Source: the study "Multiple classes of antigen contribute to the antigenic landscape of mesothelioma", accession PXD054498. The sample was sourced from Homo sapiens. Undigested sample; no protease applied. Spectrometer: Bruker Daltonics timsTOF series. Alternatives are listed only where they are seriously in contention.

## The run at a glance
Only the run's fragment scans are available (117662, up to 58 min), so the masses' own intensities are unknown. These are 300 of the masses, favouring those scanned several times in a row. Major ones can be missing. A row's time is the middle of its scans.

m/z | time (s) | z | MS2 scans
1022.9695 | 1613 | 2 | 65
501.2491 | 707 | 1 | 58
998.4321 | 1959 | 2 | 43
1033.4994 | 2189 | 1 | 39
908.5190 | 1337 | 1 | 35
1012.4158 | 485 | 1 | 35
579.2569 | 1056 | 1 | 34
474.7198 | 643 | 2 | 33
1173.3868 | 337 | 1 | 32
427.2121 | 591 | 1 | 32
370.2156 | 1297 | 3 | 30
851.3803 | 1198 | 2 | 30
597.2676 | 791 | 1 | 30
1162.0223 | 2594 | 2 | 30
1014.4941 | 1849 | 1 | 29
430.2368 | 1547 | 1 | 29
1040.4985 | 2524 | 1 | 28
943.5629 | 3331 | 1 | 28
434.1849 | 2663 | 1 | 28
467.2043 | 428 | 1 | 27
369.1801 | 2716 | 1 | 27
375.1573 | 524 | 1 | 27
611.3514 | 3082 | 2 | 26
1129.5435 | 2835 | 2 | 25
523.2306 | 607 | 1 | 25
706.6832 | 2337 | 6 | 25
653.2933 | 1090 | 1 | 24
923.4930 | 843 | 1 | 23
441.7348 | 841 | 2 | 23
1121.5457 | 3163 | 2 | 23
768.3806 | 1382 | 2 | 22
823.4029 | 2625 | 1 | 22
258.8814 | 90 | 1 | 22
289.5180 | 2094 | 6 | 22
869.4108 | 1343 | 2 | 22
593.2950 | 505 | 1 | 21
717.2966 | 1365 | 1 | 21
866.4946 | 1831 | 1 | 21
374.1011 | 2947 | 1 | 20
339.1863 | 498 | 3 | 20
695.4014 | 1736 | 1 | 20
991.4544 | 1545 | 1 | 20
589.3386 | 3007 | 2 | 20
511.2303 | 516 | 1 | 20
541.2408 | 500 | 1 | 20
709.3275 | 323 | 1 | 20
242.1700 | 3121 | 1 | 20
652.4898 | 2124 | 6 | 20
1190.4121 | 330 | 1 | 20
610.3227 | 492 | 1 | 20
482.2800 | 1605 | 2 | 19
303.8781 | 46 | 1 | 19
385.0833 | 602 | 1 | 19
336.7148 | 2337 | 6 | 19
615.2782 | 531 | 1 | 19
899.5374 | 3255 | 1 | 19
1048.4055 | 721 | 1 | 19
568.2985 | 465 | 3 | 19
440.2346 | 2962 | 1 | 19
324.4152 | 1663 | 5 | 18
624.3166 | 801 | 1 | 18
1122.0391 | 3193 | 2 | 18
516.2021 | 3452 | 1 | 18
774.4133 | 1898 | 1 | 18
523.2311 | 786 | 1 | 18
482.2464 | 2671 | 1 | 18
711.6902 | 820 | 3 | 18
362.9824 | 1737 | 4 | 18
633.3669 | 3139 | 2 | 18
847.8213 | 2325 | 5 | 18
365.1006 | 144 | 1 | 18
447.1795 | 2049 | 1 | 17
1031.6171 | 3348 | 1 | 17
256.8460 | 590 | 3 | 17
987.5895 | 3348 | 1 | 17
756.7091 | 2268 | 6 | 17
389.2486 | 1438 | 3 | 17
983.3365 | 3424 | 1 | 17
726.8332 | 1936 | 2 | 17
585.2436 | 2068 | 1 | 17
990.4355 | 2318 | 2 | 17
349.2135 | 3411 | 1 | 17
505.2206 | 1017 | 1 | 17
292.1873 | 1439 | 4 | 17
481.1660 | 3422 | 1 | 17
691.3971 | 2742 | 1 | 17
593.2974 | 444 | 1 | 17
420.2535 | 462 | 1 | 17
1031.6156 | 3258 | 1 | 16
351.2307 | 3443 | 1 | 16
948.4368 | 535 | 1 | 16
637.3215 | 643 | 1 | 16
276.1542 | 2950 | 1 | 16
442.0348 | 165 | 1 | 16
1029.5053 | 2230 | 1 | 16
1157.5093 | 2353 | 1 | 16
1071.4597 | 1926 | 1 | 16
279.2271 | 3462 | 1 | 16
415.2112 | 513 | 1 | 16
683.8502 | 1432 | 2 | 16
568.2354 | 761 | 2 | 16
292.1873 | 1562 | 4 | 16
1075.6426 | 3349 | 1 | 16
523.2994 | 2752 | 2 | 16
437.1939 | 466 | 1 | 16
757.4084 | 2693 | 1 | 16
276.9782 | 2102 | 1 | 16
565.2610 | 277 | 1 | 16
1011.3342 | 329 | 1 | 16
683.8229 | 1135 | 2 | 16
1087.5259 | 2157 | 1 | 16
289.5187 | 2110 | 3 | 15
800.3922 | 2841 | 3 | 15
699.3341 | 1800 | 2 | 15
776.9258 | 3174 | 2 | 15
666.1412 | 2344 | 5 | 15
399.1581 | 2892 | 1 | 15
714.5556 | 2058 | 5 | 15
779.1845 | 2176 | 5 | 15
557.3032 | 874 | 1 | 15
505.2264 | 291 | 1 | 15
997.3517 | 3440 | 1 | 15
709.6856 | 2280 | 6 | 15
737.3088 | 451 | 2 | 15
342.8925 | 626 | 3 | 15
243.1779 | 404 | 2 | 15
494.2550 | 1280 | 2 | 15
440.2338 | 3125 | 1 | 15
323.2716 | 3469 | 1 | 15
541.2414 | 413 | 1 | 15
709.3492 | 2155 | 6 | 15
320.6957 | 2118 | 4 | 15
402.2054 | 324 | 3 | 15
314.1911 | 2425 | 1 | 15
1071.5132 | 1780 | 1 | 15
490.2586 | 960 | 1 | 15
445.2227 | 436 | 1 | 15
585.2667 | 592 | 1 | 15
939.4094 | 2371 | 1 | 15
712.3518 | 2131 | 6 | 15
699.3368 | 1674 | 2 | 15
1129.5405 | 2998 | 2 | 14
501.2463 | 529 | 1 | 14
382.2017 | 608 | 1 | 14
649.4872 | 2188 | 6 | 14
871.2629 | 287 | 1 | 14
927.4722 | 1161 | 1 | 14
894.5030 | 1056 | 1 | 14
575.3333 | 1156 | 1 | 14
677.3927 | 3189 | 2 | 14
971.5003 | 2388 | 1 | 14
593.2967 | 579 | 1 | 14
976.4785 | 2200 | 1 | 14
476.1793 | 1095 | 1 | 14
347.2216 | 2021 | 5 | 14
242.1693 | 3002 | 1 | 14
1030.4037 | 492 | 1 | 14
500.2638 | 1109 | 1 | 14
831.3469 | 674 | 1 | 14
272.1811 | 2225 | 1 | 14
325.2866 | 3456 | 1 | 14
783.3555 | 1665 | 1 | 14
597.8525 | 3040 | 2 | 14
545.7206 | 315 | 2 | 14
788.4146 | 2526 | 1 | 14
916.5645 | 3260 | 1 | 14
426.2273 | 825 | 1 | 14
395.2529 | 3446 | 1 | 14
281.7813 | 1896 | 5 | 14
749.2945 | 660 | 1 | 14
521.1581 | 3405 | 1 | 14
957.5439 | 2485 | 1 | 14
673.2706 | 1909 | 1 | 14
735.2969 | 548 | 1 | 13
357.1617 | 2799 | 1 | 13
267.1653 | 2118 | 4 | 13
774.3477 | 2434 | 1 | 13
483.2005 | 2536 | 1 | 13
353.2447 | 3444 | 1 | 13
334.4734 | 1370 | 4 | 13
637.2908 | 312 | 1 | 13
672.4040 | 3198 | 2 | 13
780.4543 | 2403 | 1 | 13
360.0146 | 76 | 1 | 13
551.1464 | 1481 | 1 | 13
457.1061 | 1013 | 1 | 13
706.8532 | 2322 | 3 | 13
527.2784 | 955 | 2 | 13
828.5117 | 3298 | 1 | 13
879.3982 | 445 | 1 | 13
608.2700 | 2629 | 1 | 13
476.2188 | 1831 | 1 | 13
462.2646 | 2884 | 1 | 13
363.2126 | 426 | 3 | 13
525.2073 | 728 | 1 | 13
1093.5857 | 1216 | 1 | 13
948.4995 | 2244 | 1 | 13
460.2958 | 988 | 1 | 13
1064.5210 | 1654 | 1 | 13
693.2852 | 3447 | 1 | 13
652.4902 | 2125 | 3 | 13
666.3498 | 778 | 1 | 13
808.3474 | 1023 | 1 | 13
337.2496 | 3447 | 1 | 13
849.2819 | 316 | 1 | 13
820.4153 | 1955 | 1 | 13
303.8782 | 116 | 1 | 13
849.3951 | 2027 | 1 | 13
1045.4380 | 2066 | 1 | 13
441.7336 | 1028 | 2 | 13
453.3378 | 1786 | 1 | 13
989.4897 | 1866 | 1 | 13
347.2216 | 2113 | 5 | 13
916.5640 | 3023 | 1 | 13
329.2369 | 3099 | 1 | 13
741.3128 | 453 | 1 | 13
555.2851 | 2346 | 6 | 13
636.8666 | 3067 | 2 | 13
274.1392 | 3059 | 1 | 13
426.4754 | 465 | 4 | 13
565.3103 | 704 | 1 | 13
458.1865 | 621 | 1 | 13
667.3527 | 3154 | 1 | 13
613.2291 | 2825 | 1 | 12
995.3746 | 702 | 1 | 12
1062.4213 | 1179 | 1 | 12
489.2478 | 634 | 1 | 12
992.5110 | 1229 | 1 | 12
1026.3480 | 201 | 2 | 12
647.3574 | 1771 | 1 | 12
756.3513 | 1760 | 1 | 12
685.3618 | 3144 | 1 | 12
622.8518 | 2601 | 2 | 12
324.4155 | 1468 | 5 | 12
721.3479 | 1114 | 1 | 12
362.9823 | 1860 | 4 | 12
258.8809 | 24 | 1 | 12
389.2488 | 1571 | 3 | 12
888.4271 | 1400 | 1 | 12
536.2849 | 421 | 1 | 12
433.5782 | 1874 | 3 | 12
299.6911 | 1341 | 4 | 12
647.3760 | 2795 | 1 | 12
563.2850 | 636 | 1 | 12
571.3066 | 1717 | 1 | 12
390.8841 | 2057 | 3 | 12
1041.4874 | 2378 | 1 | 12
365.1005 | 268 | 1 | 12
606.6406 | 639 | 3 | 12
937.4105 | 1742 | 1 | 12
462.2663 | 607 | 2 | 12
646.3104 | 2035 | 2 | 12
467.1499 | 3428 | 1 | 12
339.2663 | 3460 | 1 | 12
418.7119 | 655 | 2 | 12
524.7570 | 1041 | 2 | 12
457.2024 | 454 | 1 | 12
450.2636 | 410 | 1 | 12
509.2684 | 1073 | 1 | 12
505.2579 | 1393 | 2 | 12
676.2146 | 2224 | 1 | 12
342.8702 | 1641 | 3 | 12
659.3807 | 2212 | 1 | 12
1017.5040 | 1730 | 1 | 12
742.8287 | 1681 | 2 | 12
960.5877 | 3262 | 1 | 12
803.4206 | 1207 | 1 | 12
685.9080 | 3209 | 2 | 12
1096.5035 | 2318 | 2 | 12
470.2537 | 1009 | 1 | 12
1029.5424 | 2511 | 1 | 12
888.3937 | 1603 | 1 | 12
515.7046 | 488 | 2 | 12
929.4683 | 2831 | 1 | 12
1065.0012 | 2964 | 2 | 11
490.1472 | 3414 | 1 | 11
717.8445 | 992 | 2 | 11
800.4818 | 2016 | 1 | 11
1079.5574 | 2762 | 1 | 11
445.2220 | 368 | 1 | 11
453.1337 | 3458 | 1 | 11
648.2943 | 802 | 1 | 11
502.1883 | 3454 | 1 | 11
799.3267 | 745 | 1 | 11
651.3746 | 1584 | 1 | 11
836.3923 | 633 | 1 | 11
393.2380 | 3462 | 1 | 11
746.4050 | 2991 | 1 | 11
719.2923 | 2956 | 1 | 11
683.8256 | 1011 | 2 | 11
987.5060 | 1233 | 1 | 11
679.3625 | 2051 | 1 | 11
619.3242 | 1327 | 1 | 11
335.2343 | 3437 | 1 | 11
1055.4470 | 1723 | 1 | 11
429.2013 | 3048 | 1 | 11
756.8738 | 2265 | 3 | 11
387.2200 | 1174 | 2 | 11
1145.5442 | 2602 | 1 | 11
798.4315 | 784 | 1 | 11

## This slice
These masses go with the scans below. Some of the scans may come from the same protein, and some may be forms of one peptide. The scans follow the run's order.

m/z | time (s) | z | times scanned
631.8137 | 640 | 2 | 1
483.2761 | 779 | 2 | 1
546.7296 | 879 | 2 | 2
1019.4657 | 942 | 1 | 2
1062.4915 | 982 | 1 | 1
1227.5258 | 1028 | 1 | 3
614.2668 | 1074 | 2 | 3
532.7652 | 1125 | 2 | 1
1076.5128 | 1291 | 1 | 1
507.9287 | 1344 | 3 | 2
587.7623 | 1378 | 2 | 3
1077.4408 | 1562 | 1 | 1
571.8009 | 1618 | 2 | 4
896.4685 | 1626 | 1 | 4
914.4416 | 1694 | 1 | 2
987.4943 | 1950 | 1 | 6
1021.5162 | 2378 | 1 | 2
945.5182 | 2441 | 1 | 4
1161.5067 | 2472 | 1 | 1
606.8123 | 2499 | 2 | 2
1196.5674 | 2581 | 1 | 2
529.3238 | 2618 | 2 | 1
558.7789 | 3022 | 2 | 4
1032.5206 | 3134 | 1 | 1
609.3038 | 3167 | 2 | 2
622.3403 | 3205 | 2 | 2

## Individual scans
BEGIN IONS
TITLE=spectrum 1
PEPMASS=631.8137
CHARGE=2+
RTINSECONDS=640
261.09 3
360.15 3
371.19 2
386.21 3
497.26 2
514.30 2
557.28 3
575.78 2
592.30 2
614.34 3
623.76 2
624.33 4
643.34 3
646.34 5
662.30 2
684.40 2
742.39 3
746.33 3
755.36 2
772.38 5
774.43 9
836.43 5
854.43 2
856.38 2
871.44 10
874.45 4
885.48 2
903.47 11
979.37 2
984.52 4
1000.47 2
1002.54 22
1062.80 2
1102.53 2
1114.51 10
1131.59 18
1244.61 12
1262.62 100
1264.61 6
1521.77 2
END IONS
Proposed sequence: MEVEKEKQEL 0.99
Matched peaks: 261.09 b2, 360.15 b3, 371.19 y3-H2O, 514.30 internal KEKQ, 557.28 b9-H2O^2, 646.34 y5, 746.33 b6, 774.43 y6, 874.45 b7, 885.48 y7-H2O, 903.47 y7, 1002.54 y8, 1114.51 b9-NH3, 1131.59 y9, 1262.62 prec

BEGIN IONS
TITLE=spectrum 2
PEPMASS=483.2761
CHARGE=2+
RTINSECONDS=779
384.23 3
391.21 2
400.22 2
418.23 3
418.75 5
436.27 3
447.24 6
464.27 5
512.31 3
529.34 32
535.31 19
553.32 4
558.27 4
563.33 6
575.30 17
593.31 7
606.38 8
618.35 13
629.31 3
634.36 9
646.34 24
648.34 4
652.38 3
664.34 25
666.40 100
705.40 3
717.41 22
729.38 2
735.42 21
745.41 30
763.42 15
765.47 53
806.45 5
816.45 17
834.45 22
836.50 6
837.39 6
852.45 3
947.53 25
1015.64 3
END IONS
Proposed sequence: EAVHRAVAL 0.99
Matched peaks: 418.75 y8^2, 464.27 internal AVHR, 512.31 y5-NH3, 529.34 y5, 575.30 b5-H2O, 593.31 b5, 646.34 b6-H2O, 664.34 b6, 666.40 y6, 735.42 a7, 745.41 b7-H2O, 763.42 b7, 765.47 y7, 806.45 a8, 834.45 b8, 836.50 y8

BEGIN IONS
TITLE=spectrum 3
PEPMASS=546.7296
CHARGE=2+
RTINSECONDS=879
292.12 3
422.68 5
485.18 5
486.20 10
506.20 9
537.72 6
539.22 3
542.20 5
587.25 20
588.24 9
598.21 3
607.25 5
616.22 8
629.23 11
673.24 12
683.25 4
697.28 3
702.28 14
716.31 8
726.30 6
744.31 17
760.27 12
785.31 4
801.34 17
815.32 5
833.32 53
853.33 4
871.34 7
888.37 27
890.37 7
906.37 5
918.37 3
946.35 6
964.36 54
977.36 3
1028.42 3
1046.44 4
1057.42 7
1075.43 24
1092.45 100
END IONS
Proposed sequence: KMMDTHGSW 0.99
Matched peaks: 485.18 internal MDTH, 486.20 y4, 506.20 b4, 537.72 prec-H2O^2, 587.25 y5, 607.25 b5, 702.28 y6, 716.31 a6, 726.30 b6-H2O, 744.31 b6, 801.34 b7, 815.32 y7-H2O, 833.32 y7, 871.34 b8-NH3, 888.37 b8, 946.35 y8-H2O, 964.36 y8, 1092.45 prec

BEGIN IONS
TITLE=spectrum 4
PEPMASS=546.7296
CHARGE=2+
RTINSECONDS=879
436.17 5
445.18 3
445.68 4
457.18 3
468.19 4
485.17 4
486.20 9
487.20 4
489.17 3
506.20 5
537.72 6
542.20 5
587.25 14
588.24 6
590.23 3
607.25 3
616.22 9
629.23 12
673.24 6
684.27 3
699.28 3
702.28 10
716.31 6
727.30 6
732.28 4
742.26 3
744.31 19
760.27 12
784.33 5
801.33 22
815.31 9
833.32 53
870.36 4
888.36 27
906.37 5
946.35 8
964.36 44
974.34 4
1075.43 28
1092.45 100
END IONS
Same precursor as scan 3 and at about the same time. Shared peaks include that scan's b6, b7, b8, y4, y5, y6, y7 and y8.
Proposed sequence: KMMDTHGSW 0.99
Matched peaks: 436.17 b8-NH3^2, 468.19 y4-H2O, 485.17 internal MDTH, 486.20 y4, 489.17 b4-NH3, 506.20 b4, 537.72 prec-H2O^2, 587.25 y5, 590.23 b5-NH3, 607.25 b5, 684.27 y6-H2O, 702.28 y6, 716.31 a6, 744.31 b6, 801.33 b7, 815.31 y7-H2O, 833.32 y7, 870.36 b8-H2O, 888.36 b8, 946.35 y8-H2O, 964.36 y8, 1092.45 prec

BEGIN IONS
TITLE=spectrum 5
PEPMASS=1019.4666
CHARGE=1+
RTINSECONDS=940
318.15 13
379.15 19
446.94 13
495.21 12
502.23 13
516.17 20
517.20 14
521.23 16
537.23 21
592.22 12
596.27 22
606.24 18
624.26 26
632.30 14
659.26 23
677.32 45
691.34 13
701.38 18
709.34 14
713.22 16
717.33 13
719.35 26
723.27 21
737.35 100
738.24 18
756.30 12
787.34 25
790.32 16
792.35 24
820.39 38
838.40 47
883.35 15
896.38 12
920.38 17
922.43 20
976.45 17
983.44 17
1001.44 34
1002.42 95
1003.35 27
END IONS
Proposed sequence: NIDHGSITY 0.99
Matched peaks: 537.23 b5, 596.27 a6, 606.24 b6-H2O, 624.26 b6, 677.32 y6, 719.35 b7-H2O, 737.35 b7, 792.35 y7, 820.39 b8-H2O, 838.40 b8, 1001.44 prec-H2O, 1002.42 prec-NH3

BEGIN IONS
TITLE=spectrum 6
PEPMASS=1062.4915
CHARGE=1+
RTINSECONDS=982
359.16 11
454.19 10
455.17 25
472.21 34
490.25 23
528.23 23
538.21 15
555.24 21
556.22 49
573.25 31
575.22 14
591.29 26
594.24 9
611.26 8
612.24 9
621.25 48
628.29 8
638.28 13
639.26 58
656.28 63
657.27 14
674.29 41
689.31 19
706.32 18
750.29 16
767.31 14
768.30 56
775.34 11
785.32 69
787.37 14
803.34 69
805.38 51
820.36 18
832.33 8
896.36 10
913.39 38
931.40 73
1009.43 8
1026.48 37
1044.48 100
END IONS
Proposed sequence: QEVDTTEQL 0.99
Matched peaks: 359.16 internal TEQ, 454.19 b4-H2O, 455.17 b4-NH3, 472.21 b4, 490.25 y4, 555.24 b5-H2O, 556.22 b5-NH3, 573.25 b5, 591.29 y5, 656.28 b6-H2O, 657.27 b6-NH3, 674.29 b6, 689.31 y6-NH3, 706.32 y6, 775.34 a7, 785.32 b7-H2O, 787.37 y7-H2O, 803.34 b7, 805.38 y7, 913.39 b8-H2O, 931.40 b8, 1044.48 prec-H2O

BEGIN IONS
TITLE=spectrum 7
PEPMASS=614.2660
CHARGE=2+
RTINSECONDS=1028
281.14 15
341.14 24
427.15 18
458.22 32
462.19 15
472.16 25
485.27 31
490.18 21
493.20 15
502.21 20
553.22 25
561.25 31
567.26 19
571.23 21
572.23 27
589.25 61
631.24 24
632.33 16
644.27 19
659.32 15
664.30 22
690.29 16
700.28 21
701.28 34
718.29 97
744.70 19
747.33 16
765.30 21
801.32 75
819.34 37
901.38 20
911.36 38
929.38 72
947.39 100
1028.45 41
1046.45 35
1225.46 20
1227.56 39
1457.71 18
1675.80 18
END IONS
Proposed sequence: STDGEVETQVY 0.99
Matched peaks: 281.14 y2, 458.22 internal VETQ, 462.19 a5, 472.16 b5-H2O, 490.18 b5, 561.25 a6, 571.23 b6-H2O, 589.25 b6, 690.29 a7, 700.28 b7-H2O, 718.29 b7, 801.32 b8-H2O, 819.34 b8, 929.38 b9-H2O, 947.39 b9, 1028.45 b10-H2O, 1046.45 b10

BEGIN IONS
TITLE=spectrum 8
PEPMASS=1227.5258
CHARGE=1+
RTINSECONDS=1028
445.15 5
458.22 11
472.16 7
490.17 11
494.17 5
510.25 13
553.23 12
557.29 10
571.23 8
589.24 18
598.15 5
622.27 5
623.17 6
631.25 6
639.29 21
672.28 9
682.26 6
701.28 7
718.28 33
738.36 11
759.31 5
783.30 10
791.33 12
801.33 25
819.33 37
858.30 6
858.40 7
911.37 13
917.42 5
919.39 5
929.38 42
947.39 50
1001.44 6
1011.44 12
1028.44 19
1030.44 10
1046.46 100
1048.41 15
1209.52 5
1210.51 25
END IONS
Same neutral mass as scan 7, at another charge and at about the same time. Shared peaks include that scan's b5, b6, b7, b8, b9 and b10.
Proposed sequence: STDGEVETQVY 0.99
Matched peaks: 458.22 internal VETQ, 472.16 b5-H2O, 490.17 b5, 510.25 y4, 571.23 b6-H2O, 589.24 b6, 622.27 y5-NH3, 639.29 y5, 718.28 b7, 738.36 y6, 791.33 a8, 801.33 b8-H2O, 819.33 b8, 919.39 a9, 929.38 b9-H2O, 947.39 b9, 1028.44 b10-H2O, 1046.46 b10, 1209.52 prec-H2O, 1210.51 prec-NH3

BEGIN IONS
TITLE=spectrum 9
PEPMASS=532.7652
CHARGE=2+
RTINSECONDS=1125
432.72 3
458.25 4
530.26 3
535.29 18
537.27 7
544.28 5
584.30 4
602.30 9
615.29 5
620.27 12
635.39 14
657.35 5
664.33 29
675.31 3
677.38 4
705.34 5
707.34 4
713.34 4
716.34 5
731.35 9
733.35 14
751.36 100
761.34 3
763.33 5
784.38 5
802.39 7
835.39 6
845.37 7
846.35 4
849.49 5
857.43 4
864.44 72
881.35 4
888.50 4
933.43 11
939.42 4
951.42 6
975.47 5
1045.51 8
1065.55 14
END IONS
Proposed sequence: AELSEKSGML 0.99
Matched peaks: 432.72 y8^2, 535.29 y5, 664.33 y6, 733.35 y7-H2O, 751.36 y7, 784.38 b8-H2O, 802.39 b8, 864.44 y8, 933.43 b9, 975.47 y9-H2O

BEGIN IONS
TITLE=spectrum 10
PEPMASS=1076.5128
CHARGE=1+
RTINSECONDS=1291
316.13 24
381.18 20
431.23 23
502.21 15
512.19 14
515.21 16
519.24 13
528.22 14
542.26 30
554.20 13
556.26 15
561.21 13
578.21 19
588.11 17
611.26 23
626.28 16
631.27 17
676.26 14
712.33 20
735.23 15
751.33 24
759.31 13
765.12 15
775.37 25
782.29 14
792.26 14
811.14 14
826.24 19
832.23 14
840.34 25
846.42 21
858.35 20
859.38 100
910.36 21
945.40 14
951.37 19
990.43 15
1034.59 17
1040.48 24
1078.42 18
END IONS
Proposed sequence: TEAEAQEVSL 0.90
Matched peaks: 502.21 b5, 759.31 b7, 775.37 y7, 840.34 b8-H2O, 846.42 y8, 858.35 b8, 945.40 b9

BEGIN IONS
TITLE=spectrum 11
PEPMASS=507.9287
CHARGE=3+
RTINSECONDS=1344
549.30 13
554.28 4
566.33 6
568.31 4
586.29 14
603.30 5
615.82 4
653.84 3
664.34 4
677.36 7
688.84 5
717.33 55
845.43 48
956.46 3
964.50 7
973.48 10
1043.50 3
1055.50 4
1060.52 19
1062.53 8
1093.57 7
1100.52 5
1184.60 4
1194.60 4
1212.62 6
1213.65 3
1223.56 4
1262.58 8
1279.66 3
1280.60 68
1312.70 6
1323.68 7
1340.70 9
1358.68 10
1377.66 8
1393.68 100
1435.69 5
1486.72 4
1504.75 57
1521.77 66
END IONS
Proposed sequence: KLGYSQKMRFTY 0.99
Matched peaks: 549.30 b5, 586.29 y4, 677.36 b6, 688.84 y11-NH3^2, 717.33 y5, 845.43 y6, 956.46 y7-NH3, 973.48 y7, 1043.50 y8-NH3, 1060.52 y8, 1262.58 y10-H2O, 1280.60 y10, 1312.70 a11, 1323.68 b11-NH3, 1340.70 b11, 1393.68 y11, 1521.77 prec

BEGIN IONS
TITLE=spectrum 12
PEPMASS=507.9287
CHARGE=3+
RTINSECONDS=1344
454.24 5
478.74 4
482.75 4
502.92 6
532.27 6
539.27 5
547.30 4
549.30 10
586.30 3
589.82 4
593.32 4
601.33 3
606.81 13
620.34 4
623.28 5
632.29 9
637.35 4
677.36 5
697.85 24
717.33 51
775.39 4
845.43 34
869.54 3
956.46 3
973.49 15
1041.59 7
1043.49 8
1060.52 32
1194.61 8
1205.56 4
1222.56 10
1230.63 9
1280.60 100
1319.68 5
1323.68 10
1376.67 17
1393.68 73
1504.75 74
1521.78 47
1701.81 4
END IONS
Same precursor as scan 11 and at about the same time. Shared peaks include that scan's b6, y4, y5, y6, y7, y8, y10 and y11.
Proposed sequence: KLGYSQKMRFTY 0.99
Matched peaks: 478.74 y7-NH3^2, 532.27 b5-NH3, 549.30 b5, 586.30 y4, 620.34 b10^2, 632.29 y10-NH3^2, 677.36 b6, 717.33 y5, 845.43 y6, 956.46 y7-NH3, 973.49 y7, 1043.49 y8-NH3, 1060.52 y8, 1205.56 y9-H2O, 1280.60 y10, 1323.68 b11-NH3, 1376.67 y11-NH3, 1393.68 y11, 1521.78 prec

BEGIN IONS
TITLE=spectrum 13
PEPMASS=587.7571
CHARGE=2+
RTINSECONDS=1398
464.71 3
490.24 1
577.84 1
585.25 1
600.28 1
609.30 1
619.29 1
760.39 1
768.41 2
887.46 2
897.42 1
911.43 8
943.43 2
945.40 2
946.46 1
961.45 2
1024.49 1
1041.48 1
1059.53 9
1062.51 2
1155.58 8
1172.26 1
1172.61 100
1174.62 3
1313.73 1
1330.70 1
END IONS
Proposed sequence: no peptide assigned

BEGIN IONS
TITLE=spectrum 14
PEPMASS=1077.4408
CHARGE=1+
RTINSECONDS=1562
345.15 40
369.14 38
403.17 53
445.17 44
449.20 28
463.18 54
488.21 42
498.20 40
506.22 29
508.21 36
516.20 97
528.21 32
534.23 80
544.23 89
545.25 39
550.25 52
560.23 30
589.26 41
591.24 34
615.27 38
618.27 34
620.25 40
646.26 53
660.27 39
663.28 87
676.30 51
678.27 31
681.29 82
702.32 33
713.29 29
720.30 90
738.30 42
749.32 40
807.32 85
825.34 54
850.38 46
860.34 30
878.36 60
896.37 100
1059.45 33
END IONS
Proposed sequence: MTETAFGSAY 0.99
Matched peaks: 449.20 internal ETAF, 463.18 b4, 506.22 a5, 516.20 b5-H2O, 534.23 b5, 544.23 y5, 615.27 y6, 663.28 b6-H2O, 681.29 b6, 720.30 b7-H2O, 738.30 b7, 807.32 b8-H2O, 825.34 b8, 878.36 b9-H2O, 896.37 b9, 1059.45 prec-H2O

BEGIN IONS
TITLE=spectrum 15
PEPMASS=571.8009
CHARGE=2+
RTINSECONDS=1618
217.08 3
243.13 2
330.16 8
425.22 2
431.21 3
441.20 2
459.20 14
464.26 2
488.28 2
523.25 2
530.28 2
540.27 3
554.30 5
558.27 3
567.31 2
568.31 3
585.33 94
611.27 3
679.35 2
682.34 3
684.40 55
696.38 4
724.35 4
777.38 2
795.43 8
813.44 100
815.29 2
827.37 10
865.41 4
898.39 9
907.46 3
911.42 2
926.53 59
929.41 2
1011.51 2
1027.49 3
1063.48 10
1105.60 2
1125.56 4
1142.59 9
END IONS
Proposed sequence: SEIEVPREAL 0.99
Matched peaks: 217.08 b2, 243.13 internal EI, 330.16 b3, 431.21 a4, 441.20 b4-H2O, 459.20 b4, 488.28 y4, 530.28 a5, 540.27 b5-H2O, 558.27 b5, 567.31 y5-H2O, 568.31 y5-NH3, 585.33 y5, 684.40 y6, 795.43 y7-H2O, 813.44 y7, 926.53 y8, 1011.51 b9, 1142.59 prec

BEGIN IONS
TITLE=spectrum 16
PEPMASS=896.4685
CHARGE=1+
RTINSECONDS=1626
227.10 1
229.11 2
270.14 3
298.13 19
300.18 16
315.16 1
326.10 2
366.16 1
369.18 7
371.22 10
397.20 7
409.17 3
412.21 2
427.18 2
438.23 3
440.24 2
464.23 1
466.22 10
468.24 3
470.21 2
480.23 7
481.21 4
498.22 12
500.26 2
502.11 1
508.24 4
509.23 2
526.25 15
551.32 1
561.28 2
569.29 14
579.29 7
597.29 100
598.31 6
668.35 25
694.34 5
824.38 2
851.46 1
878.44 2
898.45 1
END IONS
Proposed sequence: VEAPEAPAL 0.90; alternatively EVPAEALAP 0.05
Matched peaks under the best match: 227.10 internal PE, 229.11 b2, 298.13 internal EAP, 300.18 y3, 369.18 internal APEA, 371.22 y4, 397.20 b4, 427.18 internal EAPE, 466.22 internal PEAPA, 500.26 y5, 508.24 b5-H2O, 526.25 b5, 569.29 a6, 579.29 b6-H2O, 597.29 b6, 668.35 y7, 694.34 b7, 878.44 prec-H2O

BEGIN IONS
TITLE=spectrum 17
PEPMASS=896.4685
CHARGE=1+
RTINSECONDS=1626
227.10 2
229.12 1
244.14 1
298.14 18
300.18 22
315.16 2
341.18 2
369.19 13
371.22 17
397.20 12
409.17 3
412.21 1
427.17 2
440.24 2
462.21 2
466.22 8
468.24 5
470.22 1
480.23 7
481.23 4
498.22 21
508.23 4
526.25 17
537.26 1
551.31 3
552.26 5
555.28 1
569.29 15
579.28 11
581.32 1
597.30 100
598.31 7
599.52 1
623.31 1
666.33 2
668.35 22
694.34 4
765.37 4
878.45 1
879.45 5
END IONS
Same precursor as scan 16 and at about the same time. The peaks in common include that scan's b2, b4, b5, b6, b7, y3, y4 and y7.
Proposed sequence: VEAPEAPAL 0.90
Matched peaks: 227.10 internal PE, 229.12 b2, 298.14 internal EAP, 300.18 y3, 371.22 y4, 397.20 b4, 427.17 internal EAPE, 466.22 internal PEAPA, 508.23 b5-H2O, 526.25 b5, 569.29 a6, 579.28 b6-H2O, 597.30 b6, 598.31 b6 isotope, 666.33 a7, 668.35 y7, 694.34 b7, 765.37 b8, 878.45 prec-H2O, 879.45 prec-NH3

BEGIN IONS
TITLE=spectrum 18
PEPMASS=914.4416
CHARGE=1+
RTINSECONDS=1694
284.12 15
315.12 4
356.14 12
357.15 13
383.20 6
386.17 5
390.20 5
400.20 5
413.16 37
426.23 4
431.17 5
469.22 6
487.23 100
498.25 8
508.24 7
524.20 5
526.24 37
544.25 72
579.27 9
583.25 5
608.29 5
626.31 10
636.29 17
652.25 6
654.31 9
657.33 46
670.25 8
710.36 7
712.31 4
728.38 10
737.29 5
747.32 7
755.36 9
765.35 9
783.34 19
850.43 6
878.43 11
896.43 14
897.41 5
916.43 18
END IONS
Proposed sequence: GEALGPEEL 0.99
Matched peaks: 284.12 internal GPE, 356.14 internal PEE, 413.16 internal GPEE, 469.22 y4-H2O, 487.23 y4, 526.24 y5-H2O, 544.25 y5, 626.31 a7, 636.29 b7-H2O, 654.31 b7, 657.33 y6, 710.36 y7-H2O, 728.38 y7, 755.36 a8, 765.35 b8-H2O, 783.34 b8, 896.43 prec-H2O, 897.41 prec-NH3

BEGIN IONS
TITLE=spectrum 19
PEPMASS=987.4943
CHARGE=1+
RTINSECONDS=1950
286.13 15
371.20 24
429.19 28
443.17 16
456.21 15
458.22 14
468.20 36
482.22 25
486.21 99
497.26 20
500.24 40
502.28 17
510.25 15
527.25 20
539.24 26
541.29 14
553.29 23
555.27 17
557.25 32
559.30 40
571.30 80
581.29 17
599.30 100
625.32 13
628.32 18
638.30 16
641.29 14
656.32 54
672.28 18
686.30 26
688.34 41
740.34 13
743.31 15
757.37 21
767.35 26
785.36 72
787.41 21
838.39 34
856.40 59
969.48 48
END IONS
Proposed sequence: AEVEGIGEAL 0.99
Matched peaks: 286.13 internal VEG, 429.19 b4, 458.22 a5, 468.20 b5-H2O, 486.21 b5, 502.28 y5, 541.29 y6-H2O, 559.30 y6, 571.30 a6, 581.29 b6-H2O, 599.30 b6, 628.32 a7, 638.30 b7-H2O, 656.32 b7, 688.34 y7, 757.37 a8, 767.35 b8-H2O, 785.36 b8, 787.41 y8, 838.39 b9-H2O, 856.40 b9, 969.48 prec-H2O

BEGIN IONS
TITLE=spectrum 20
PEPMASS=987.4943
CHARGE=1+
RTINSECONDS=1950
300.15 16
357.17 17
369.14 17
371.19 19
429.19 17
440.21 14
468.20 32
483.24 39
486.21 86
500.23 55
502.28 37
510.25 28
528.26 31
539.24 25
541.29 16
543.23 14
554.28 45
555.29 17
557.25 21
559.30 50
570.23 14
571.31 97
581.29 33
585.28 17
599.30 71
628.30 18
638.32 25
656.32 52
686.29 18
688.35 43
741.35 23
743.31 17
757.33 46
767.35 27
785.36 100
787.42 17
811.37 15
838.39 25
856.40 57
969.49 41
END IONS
The same precursor as scan 19 and at about the same time. Shared peaks include that scan's b6, b7, b8, b9, y5, y6, y7 and y8.
Proposed sequence: AEVEGIGEAL 0.99
Matched peaks: 300.15 b3, 357.17 internal EGIG, 371.19 y4-H2O, 429.19 b4, 468.20 b5-H2O, 486.21 b5, 502.28 y5, 541.29 y6-H2O, 559.30 y6, 571.31 a6, 581.29 b6-H2O, 599.30 b6, 638.32 b7-H2O, 656.32 b7, 688.35 y7, 767.35 b8-H2O, 785.36 b8, 787.42 y8, 838.39 b9-H2O, 856.40 b9, 969.49 prec-H2O

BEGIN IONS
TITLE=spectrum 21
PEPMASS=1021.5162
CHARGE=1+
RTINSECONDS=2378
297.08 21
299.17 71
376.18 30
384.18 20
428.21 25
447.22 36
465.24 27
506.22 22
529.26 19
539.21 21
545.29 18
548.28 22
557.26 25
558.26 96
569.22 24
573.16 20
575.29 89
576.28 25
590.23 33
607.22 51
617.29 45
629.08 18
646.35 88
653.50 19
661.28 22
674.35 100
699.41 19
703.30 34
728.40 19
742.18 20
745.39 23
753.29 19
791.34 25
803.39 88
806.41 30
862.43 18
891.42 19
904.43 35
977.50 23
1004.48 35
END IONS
Proposed sequence: FEVAQVESL 0.99
Matched peaks: 299.17 internal VAQ, 376.18 b3, 428.21 internal EVAQ, 447.22 b4, 646.35 a6, 674.35 b6, 803.39 b7

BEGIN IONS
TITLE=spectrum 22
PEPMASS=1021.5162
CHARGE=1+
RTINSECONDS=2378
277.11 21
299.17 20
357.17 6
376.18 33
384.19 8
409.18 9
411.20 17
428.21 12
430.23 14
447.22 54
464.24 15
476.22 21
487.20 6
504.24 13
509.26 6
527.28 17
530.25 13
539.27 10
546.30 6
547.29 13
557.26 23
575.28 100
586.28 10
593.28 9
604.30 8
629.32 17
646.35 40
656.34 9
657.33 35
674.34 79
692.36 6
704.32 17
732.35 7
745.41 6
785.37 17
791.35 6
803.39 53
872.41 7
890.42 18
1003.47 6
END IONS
Same precursor as scan 21 and at about the same time. The peaks in common include that scan's b3, b4, b6 and b7.
Proposed sequence: FEVAQVESL 0.99
Matched peaks: 277.11 b2, 299.17 internal VAQ, 357.17 internal QVE, 376.18 b3, 428.21 internal EVAQ, 447.22 b4, 547.29 a5, 557.26 b5-H2O, 575.28 b5, 629.32 y6-NH3, 646.35 y6, 656.34 b6-H2O, 657.33 b6-NH3, 674.34 b6, 745.41 y7, 785.37 b7-H2O, 803.39 b7, 872.41 b8-H2O, 890.42 b8

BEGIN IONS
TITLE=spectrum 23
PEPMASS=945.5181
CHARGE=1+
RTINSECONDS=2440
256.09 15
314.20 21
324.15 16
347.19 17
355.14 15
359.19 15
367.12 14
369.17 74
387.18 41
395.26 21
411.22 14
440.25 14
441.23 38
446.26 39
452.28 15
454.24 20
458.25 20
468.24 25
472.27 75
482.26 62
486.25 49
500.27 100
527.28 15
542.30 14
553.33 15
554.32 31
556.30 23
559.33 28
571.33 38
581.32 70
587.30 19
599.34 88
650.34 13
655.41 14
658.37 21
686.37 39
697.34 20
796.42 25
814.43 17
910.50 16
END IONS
Proposed sequence: ELGSLVQSL 0.40; alternatively GESILVSQL 0.30; alternatively SALDVLSQI 0.15; alternatively EKELVQSL 0.05
Matched peaks under the best match: 347.19 y3, 359.19 a4, 369.17 b4-H2O, 387.18 b4, 446.26 y4, 472.27 a5, 482.26 b5-H2O, 500.27 b5, 571.33 a6, 581.32 b6-H2O, 599.34 b6, 686.37 y7-NH3, 796.42 b8-H2O, 814.43 b8

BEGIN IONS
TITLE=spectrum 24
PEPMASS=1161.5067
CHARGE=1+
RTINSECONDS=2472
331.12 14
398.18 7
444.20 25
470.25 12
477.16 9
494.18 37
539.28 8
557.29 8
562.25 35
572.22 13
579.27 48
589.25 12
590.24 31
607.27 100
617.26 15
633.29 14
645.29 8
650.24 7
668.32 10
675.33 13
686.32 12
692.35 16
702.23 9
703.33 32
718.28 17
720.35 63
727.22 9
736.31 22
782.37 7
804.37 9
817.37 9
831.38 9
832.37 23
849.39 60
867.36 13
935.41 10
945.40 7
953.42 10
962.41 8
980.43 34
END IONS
Proposed sequence: YSENIIEMY 0.99
Matched peaks: 331.12 internal SEN, 444.20 internal SENI, 477.16 b4-NH3, 494.18 b4, 579.27 a5, 589.25 b5-H2O, 590.24 b5-NH3, 607.27 b5, 668.32 y5, 692.35 a6, 703.33 b6-NH3, 720.35 b6, 782.37 y6, 831.38 b7-H2O, 832.37 b7-NH3, 849.39 b7, 962.41 b8-H2O, 980.43 b8

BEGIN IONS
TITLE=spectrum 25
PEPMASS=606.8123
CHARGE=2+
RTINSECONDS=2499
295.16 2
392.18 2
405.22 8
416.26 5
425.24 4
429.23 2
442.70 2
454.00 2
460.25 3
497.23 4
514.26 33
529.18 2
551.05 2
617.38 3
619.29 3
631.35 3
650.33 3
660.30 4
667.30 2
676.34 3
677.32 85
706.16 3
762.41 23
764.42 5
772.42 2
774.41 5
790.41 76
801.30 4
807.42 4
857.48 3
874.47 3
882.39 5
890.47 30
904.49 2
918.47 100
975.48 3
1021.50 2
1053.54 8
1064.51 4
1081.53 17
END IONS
Proposed sequence: REIDYIQYL 0.99
Matched peaks: 295.16 y2, 392.18 internal IDY, 405.22 y3-H2O, 497.23 b4-NH3, 514.26 b4, 660.30 b5-NH3, 677.32 b5, 762.41 a6, 790.41 b6, 890.47 a7, 918.47 b7, 1053.54 a8, 1064.51 b8-NH3, 1081.53 b8

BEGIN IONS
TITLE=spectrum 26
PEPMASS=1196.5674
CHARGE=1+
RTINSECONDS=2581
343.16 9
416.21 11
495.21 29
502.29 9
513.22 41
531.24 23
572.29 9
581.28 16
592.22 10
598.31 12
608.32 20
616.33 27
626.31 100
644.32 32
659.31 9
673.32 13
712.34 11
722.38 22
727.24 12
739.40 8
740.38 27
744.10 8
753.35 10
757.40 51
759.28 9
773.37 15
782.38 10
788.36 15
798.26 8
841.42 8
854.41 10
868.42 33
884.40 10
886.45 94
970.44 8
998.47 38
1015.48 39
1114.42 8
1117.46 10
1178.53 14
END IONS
Proposed sequence: NIDTSILEEY 0.99
Matched peaks: 343.16 b3, 513.22 b5-H2O, 531.24 b5, 616.33 a6, 626.31 b6-H2O, 644.32 b6, 739.40 b7-H2O, 740.38 b7-NH3, 753.35 y6, 757.40 b7, 854.41 y7, 886.45 b8, 998.47 b9-NH3, 1015.48 b9, 1178.53 prec-H2O

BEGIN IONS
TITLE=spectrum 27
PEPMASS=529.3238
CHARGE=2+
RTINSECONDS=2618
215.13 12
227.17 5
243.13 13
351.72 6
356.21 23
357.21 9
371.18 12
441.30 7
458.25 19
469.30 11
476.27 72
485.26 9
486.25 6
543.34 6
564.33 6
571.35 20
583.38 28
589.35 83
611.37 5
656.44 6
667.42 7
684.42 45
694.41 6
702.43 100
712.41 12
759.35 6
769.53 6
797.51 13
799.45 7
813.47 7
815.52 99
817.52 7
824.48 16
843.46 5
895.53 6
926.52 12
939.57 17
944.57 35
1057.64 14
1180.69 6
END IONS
Proposed sequence: IEILLEKLS 0.80; alternatively LEILIKDTL 0.10
Matched peaks under the best match: 215.13 a2, 227.17 internal IL, 243.13 b2, 351.72 y6^2, 356.21 b3, 441.30 a4, 458.25 y4-H2O, 469.30 b4, 476.27 y4, 571.35 y5-H2O, 589.35 y5, 684.42 y6-H2O, 702.43 y6, 797.51 y7-H2O, 815.52 y7, 944.57 y8, 1057.64 prec

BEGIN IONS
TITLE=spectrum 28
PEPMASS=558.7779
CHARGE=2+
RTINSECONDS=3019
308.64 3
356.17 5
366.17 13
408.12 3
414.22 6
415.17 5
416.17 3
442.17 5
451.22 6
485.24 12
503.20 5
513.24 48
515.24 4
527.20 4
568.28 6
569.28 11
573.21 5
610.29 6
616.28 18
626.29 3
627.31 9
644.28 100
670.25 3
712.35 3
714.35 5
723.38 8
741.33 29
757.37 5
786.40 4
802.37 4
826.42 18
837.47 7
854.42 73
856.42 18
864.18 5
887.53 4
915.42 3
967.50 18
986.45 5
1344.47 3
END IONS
Proposed sequence: VEHFMPILM 0.99
Matched peaks: 366.17 b3, 416.17 internal HFM, 485.24 a4, 513.24 b4, 616.28 a5, 644.28 b5, 741.33 b6, 826.42 a7, 854.42 b7, 967.50 b8

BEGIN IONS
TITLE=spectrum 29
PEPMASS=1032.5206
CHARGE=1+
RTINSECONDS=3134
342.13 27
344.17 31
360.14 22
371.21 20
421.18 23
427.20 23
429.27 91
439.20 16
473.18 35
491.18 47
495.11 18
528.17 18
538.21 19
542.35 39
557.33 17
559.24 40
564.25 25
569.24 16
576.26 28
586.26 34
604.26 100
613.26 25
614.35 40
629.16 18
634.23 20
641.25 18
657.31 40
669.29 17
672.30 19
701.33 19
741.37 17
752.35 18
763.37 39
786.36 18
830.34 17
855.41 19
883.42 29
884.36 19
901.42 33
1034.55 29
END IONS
Proposed sequence: METELPSLL 0.99
Matched peaks: 360.14 internal ETE, 429.27 y4, 491.18 b4, 542.35 y5, 576.26 a5, 586.26 b5-H2O, 604.26 b5, 883.42 b8-H2O, 901.42 b8

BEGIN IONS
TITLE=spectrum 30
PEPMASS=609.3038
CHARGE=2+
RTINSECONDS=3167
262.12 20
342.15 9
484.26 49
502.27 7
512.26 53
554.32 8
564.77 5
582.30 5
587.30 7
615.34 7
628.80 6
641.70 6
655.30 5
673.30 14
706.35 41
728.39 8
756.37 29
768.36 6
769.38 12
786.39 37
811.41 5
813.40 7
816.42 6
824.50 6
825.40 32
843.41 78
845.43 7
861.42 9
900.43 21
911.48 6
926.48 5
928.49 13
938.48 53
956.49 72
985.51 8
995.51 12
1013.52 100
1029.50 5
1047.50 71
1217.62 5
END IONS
Proposed sequence: AVFGHPFSLGW 0.99
Matched peaks: 262.12 y2, 342.15 internal FGH, 484.26 a5, 502.27 internal PFSLG, 512.26 b5, 706.35 y6, 728.39 a7, 756.37 b7, 825.40 b8-H2O, 843.41 b8, 900.43 y8, 928.49 a9, 938.48 b9-H2O, 956.49 b9, 985.51 a10, 995.51 b10-H2O, 1013.52 b10, 1029.50 y9-H2O, 1047.50 y9, 1217.62 prec

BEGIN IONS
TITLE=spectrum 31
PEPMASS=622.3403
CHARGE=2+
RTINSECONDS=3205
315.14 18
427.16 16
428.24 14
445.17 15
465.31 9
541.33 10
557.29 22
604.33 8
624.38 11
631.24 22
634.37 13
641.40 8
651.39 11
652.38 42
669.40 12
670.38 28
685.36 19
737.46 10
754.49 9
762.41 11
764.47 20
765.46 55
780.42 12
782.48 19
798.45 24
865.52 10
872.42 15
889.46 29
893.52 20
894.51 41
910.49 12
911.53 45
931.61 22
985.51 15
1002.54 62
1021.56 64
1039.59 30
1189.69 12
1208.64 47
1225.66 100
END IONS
Proposed sequence: QILKWIEQW 0.99
Matched peaks: 315.14 y2-H2O, 445.17 y3-NH3, 641.40 a5, 651.39 b5-H2O, 652.38 b5-NH3, 669.40 b5, 765.46 b6-NH3, 872.42 y6-NH3, 889.46 y6, 893.52 b7-H2O, 894.51 b7-NH3, 911.53 b7, 985.51 y7-NH3, 1002.54 y7, 1039.59 b8

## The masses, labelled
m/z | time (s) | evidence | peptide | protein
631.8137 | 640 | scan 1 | MEVEKEKQEL | TPR
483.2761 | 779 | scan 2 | EAVHRAVAL | REC8
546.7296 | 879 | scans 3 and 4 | KMMDTHGSW | OLFML1
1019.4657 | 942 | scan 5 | NIDHGSITY | DENND3
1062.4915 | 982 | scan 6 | QEVDTTEQL | MYRF
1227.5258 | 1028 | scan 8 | STDGEVETQVY | TPR
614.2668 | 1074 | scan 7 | STDGEVETQVY | TPR
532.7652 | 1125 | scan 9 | AELSEKSGML | TPR
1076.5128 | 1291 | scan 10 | TEAEAQEVSL | DENND3
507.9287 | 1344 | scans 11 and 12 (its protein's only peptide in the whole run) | KLGYSQKMRFTY | CYB5R1 (rests on one peptide)
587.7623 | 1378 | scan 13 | unknown | -
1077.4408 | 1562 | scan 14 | MTETAFGSAY | MYH10
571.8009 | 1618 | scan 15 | SEIEVPREAL | REC8
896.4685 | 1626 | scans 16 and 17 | VEAPEAPAL | REC8
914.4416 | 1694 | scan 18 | GEALGPEEL | REC8
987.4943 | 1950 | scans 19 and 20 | AEVEGIGEAL | REC8
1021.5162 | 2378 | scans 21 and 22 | FEVAQVESL | TPR
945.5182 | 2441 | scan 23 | ELGSLVQSL (only a guess) | -
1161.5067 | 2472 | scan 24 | YSENIIEMY | MYH10
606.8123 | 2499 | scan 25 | REIDYIQYL | OLFML1
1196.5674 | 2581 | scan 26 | NIDTSILEEY | MYRF
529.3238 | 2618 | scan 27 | IEILLEKLS (uncertain) | -
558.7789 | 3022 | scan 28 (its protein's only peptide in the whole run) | VEHFMPILM | AP1M1 (rests on one peptide)
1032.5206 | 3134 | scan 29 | METELPSLL | REC8
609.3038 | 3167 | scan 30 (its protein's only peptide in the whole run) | AVFGHPFSLGW | ZDHHC3 (rests on one peptide)
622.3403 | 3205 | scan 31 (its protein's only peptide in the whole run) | QILKWIEQW | AK6 (rests on one peptide)

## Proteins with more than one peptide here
- Scans 1, 7, 8, 9, 21 and 22: 4 peptides of Nucleoprotein TPR (TPR, P12270). These scans cover residues 1009-1018, 1214-1222, 1312-1321 and 1876-1886 of its 2363 residues.
- Scans 2, 15, 16, 17, 18, 19, 20 and 29: 6 peptides of Meiotic recombination protein REC8 homolog (REC8, O95072). These scans cover residues 110-118, 245-259, 398-407, 445-453 and 480-488 of its 547 residues.
- Scans 3, 4 and 25: 2 peptides of Olfactomedin-like protein 1 (OLFML1, Q6UWY5). These scans cover residues 97-105 and 156-164 of its 402 residues.
- Scans 5 and 10: 2 peptides of DENN domain-containing protein 3 (DENND3, A2RUS2). These scans cover residues 287-295 and 699-708 of its 1198 residues.
- Scans 6 and 26: 2 peptides of Myelin regulatory factor (MYRF, Q9Y2G1). These scans cover residues 27-36 and 596-604 of its 1151 residues.
- Scans 14 and 24: 2 peptides of Myosin-10 (MYH10, P35580). These scans cover residues 134-142 and 634-643 of its 1976 residues.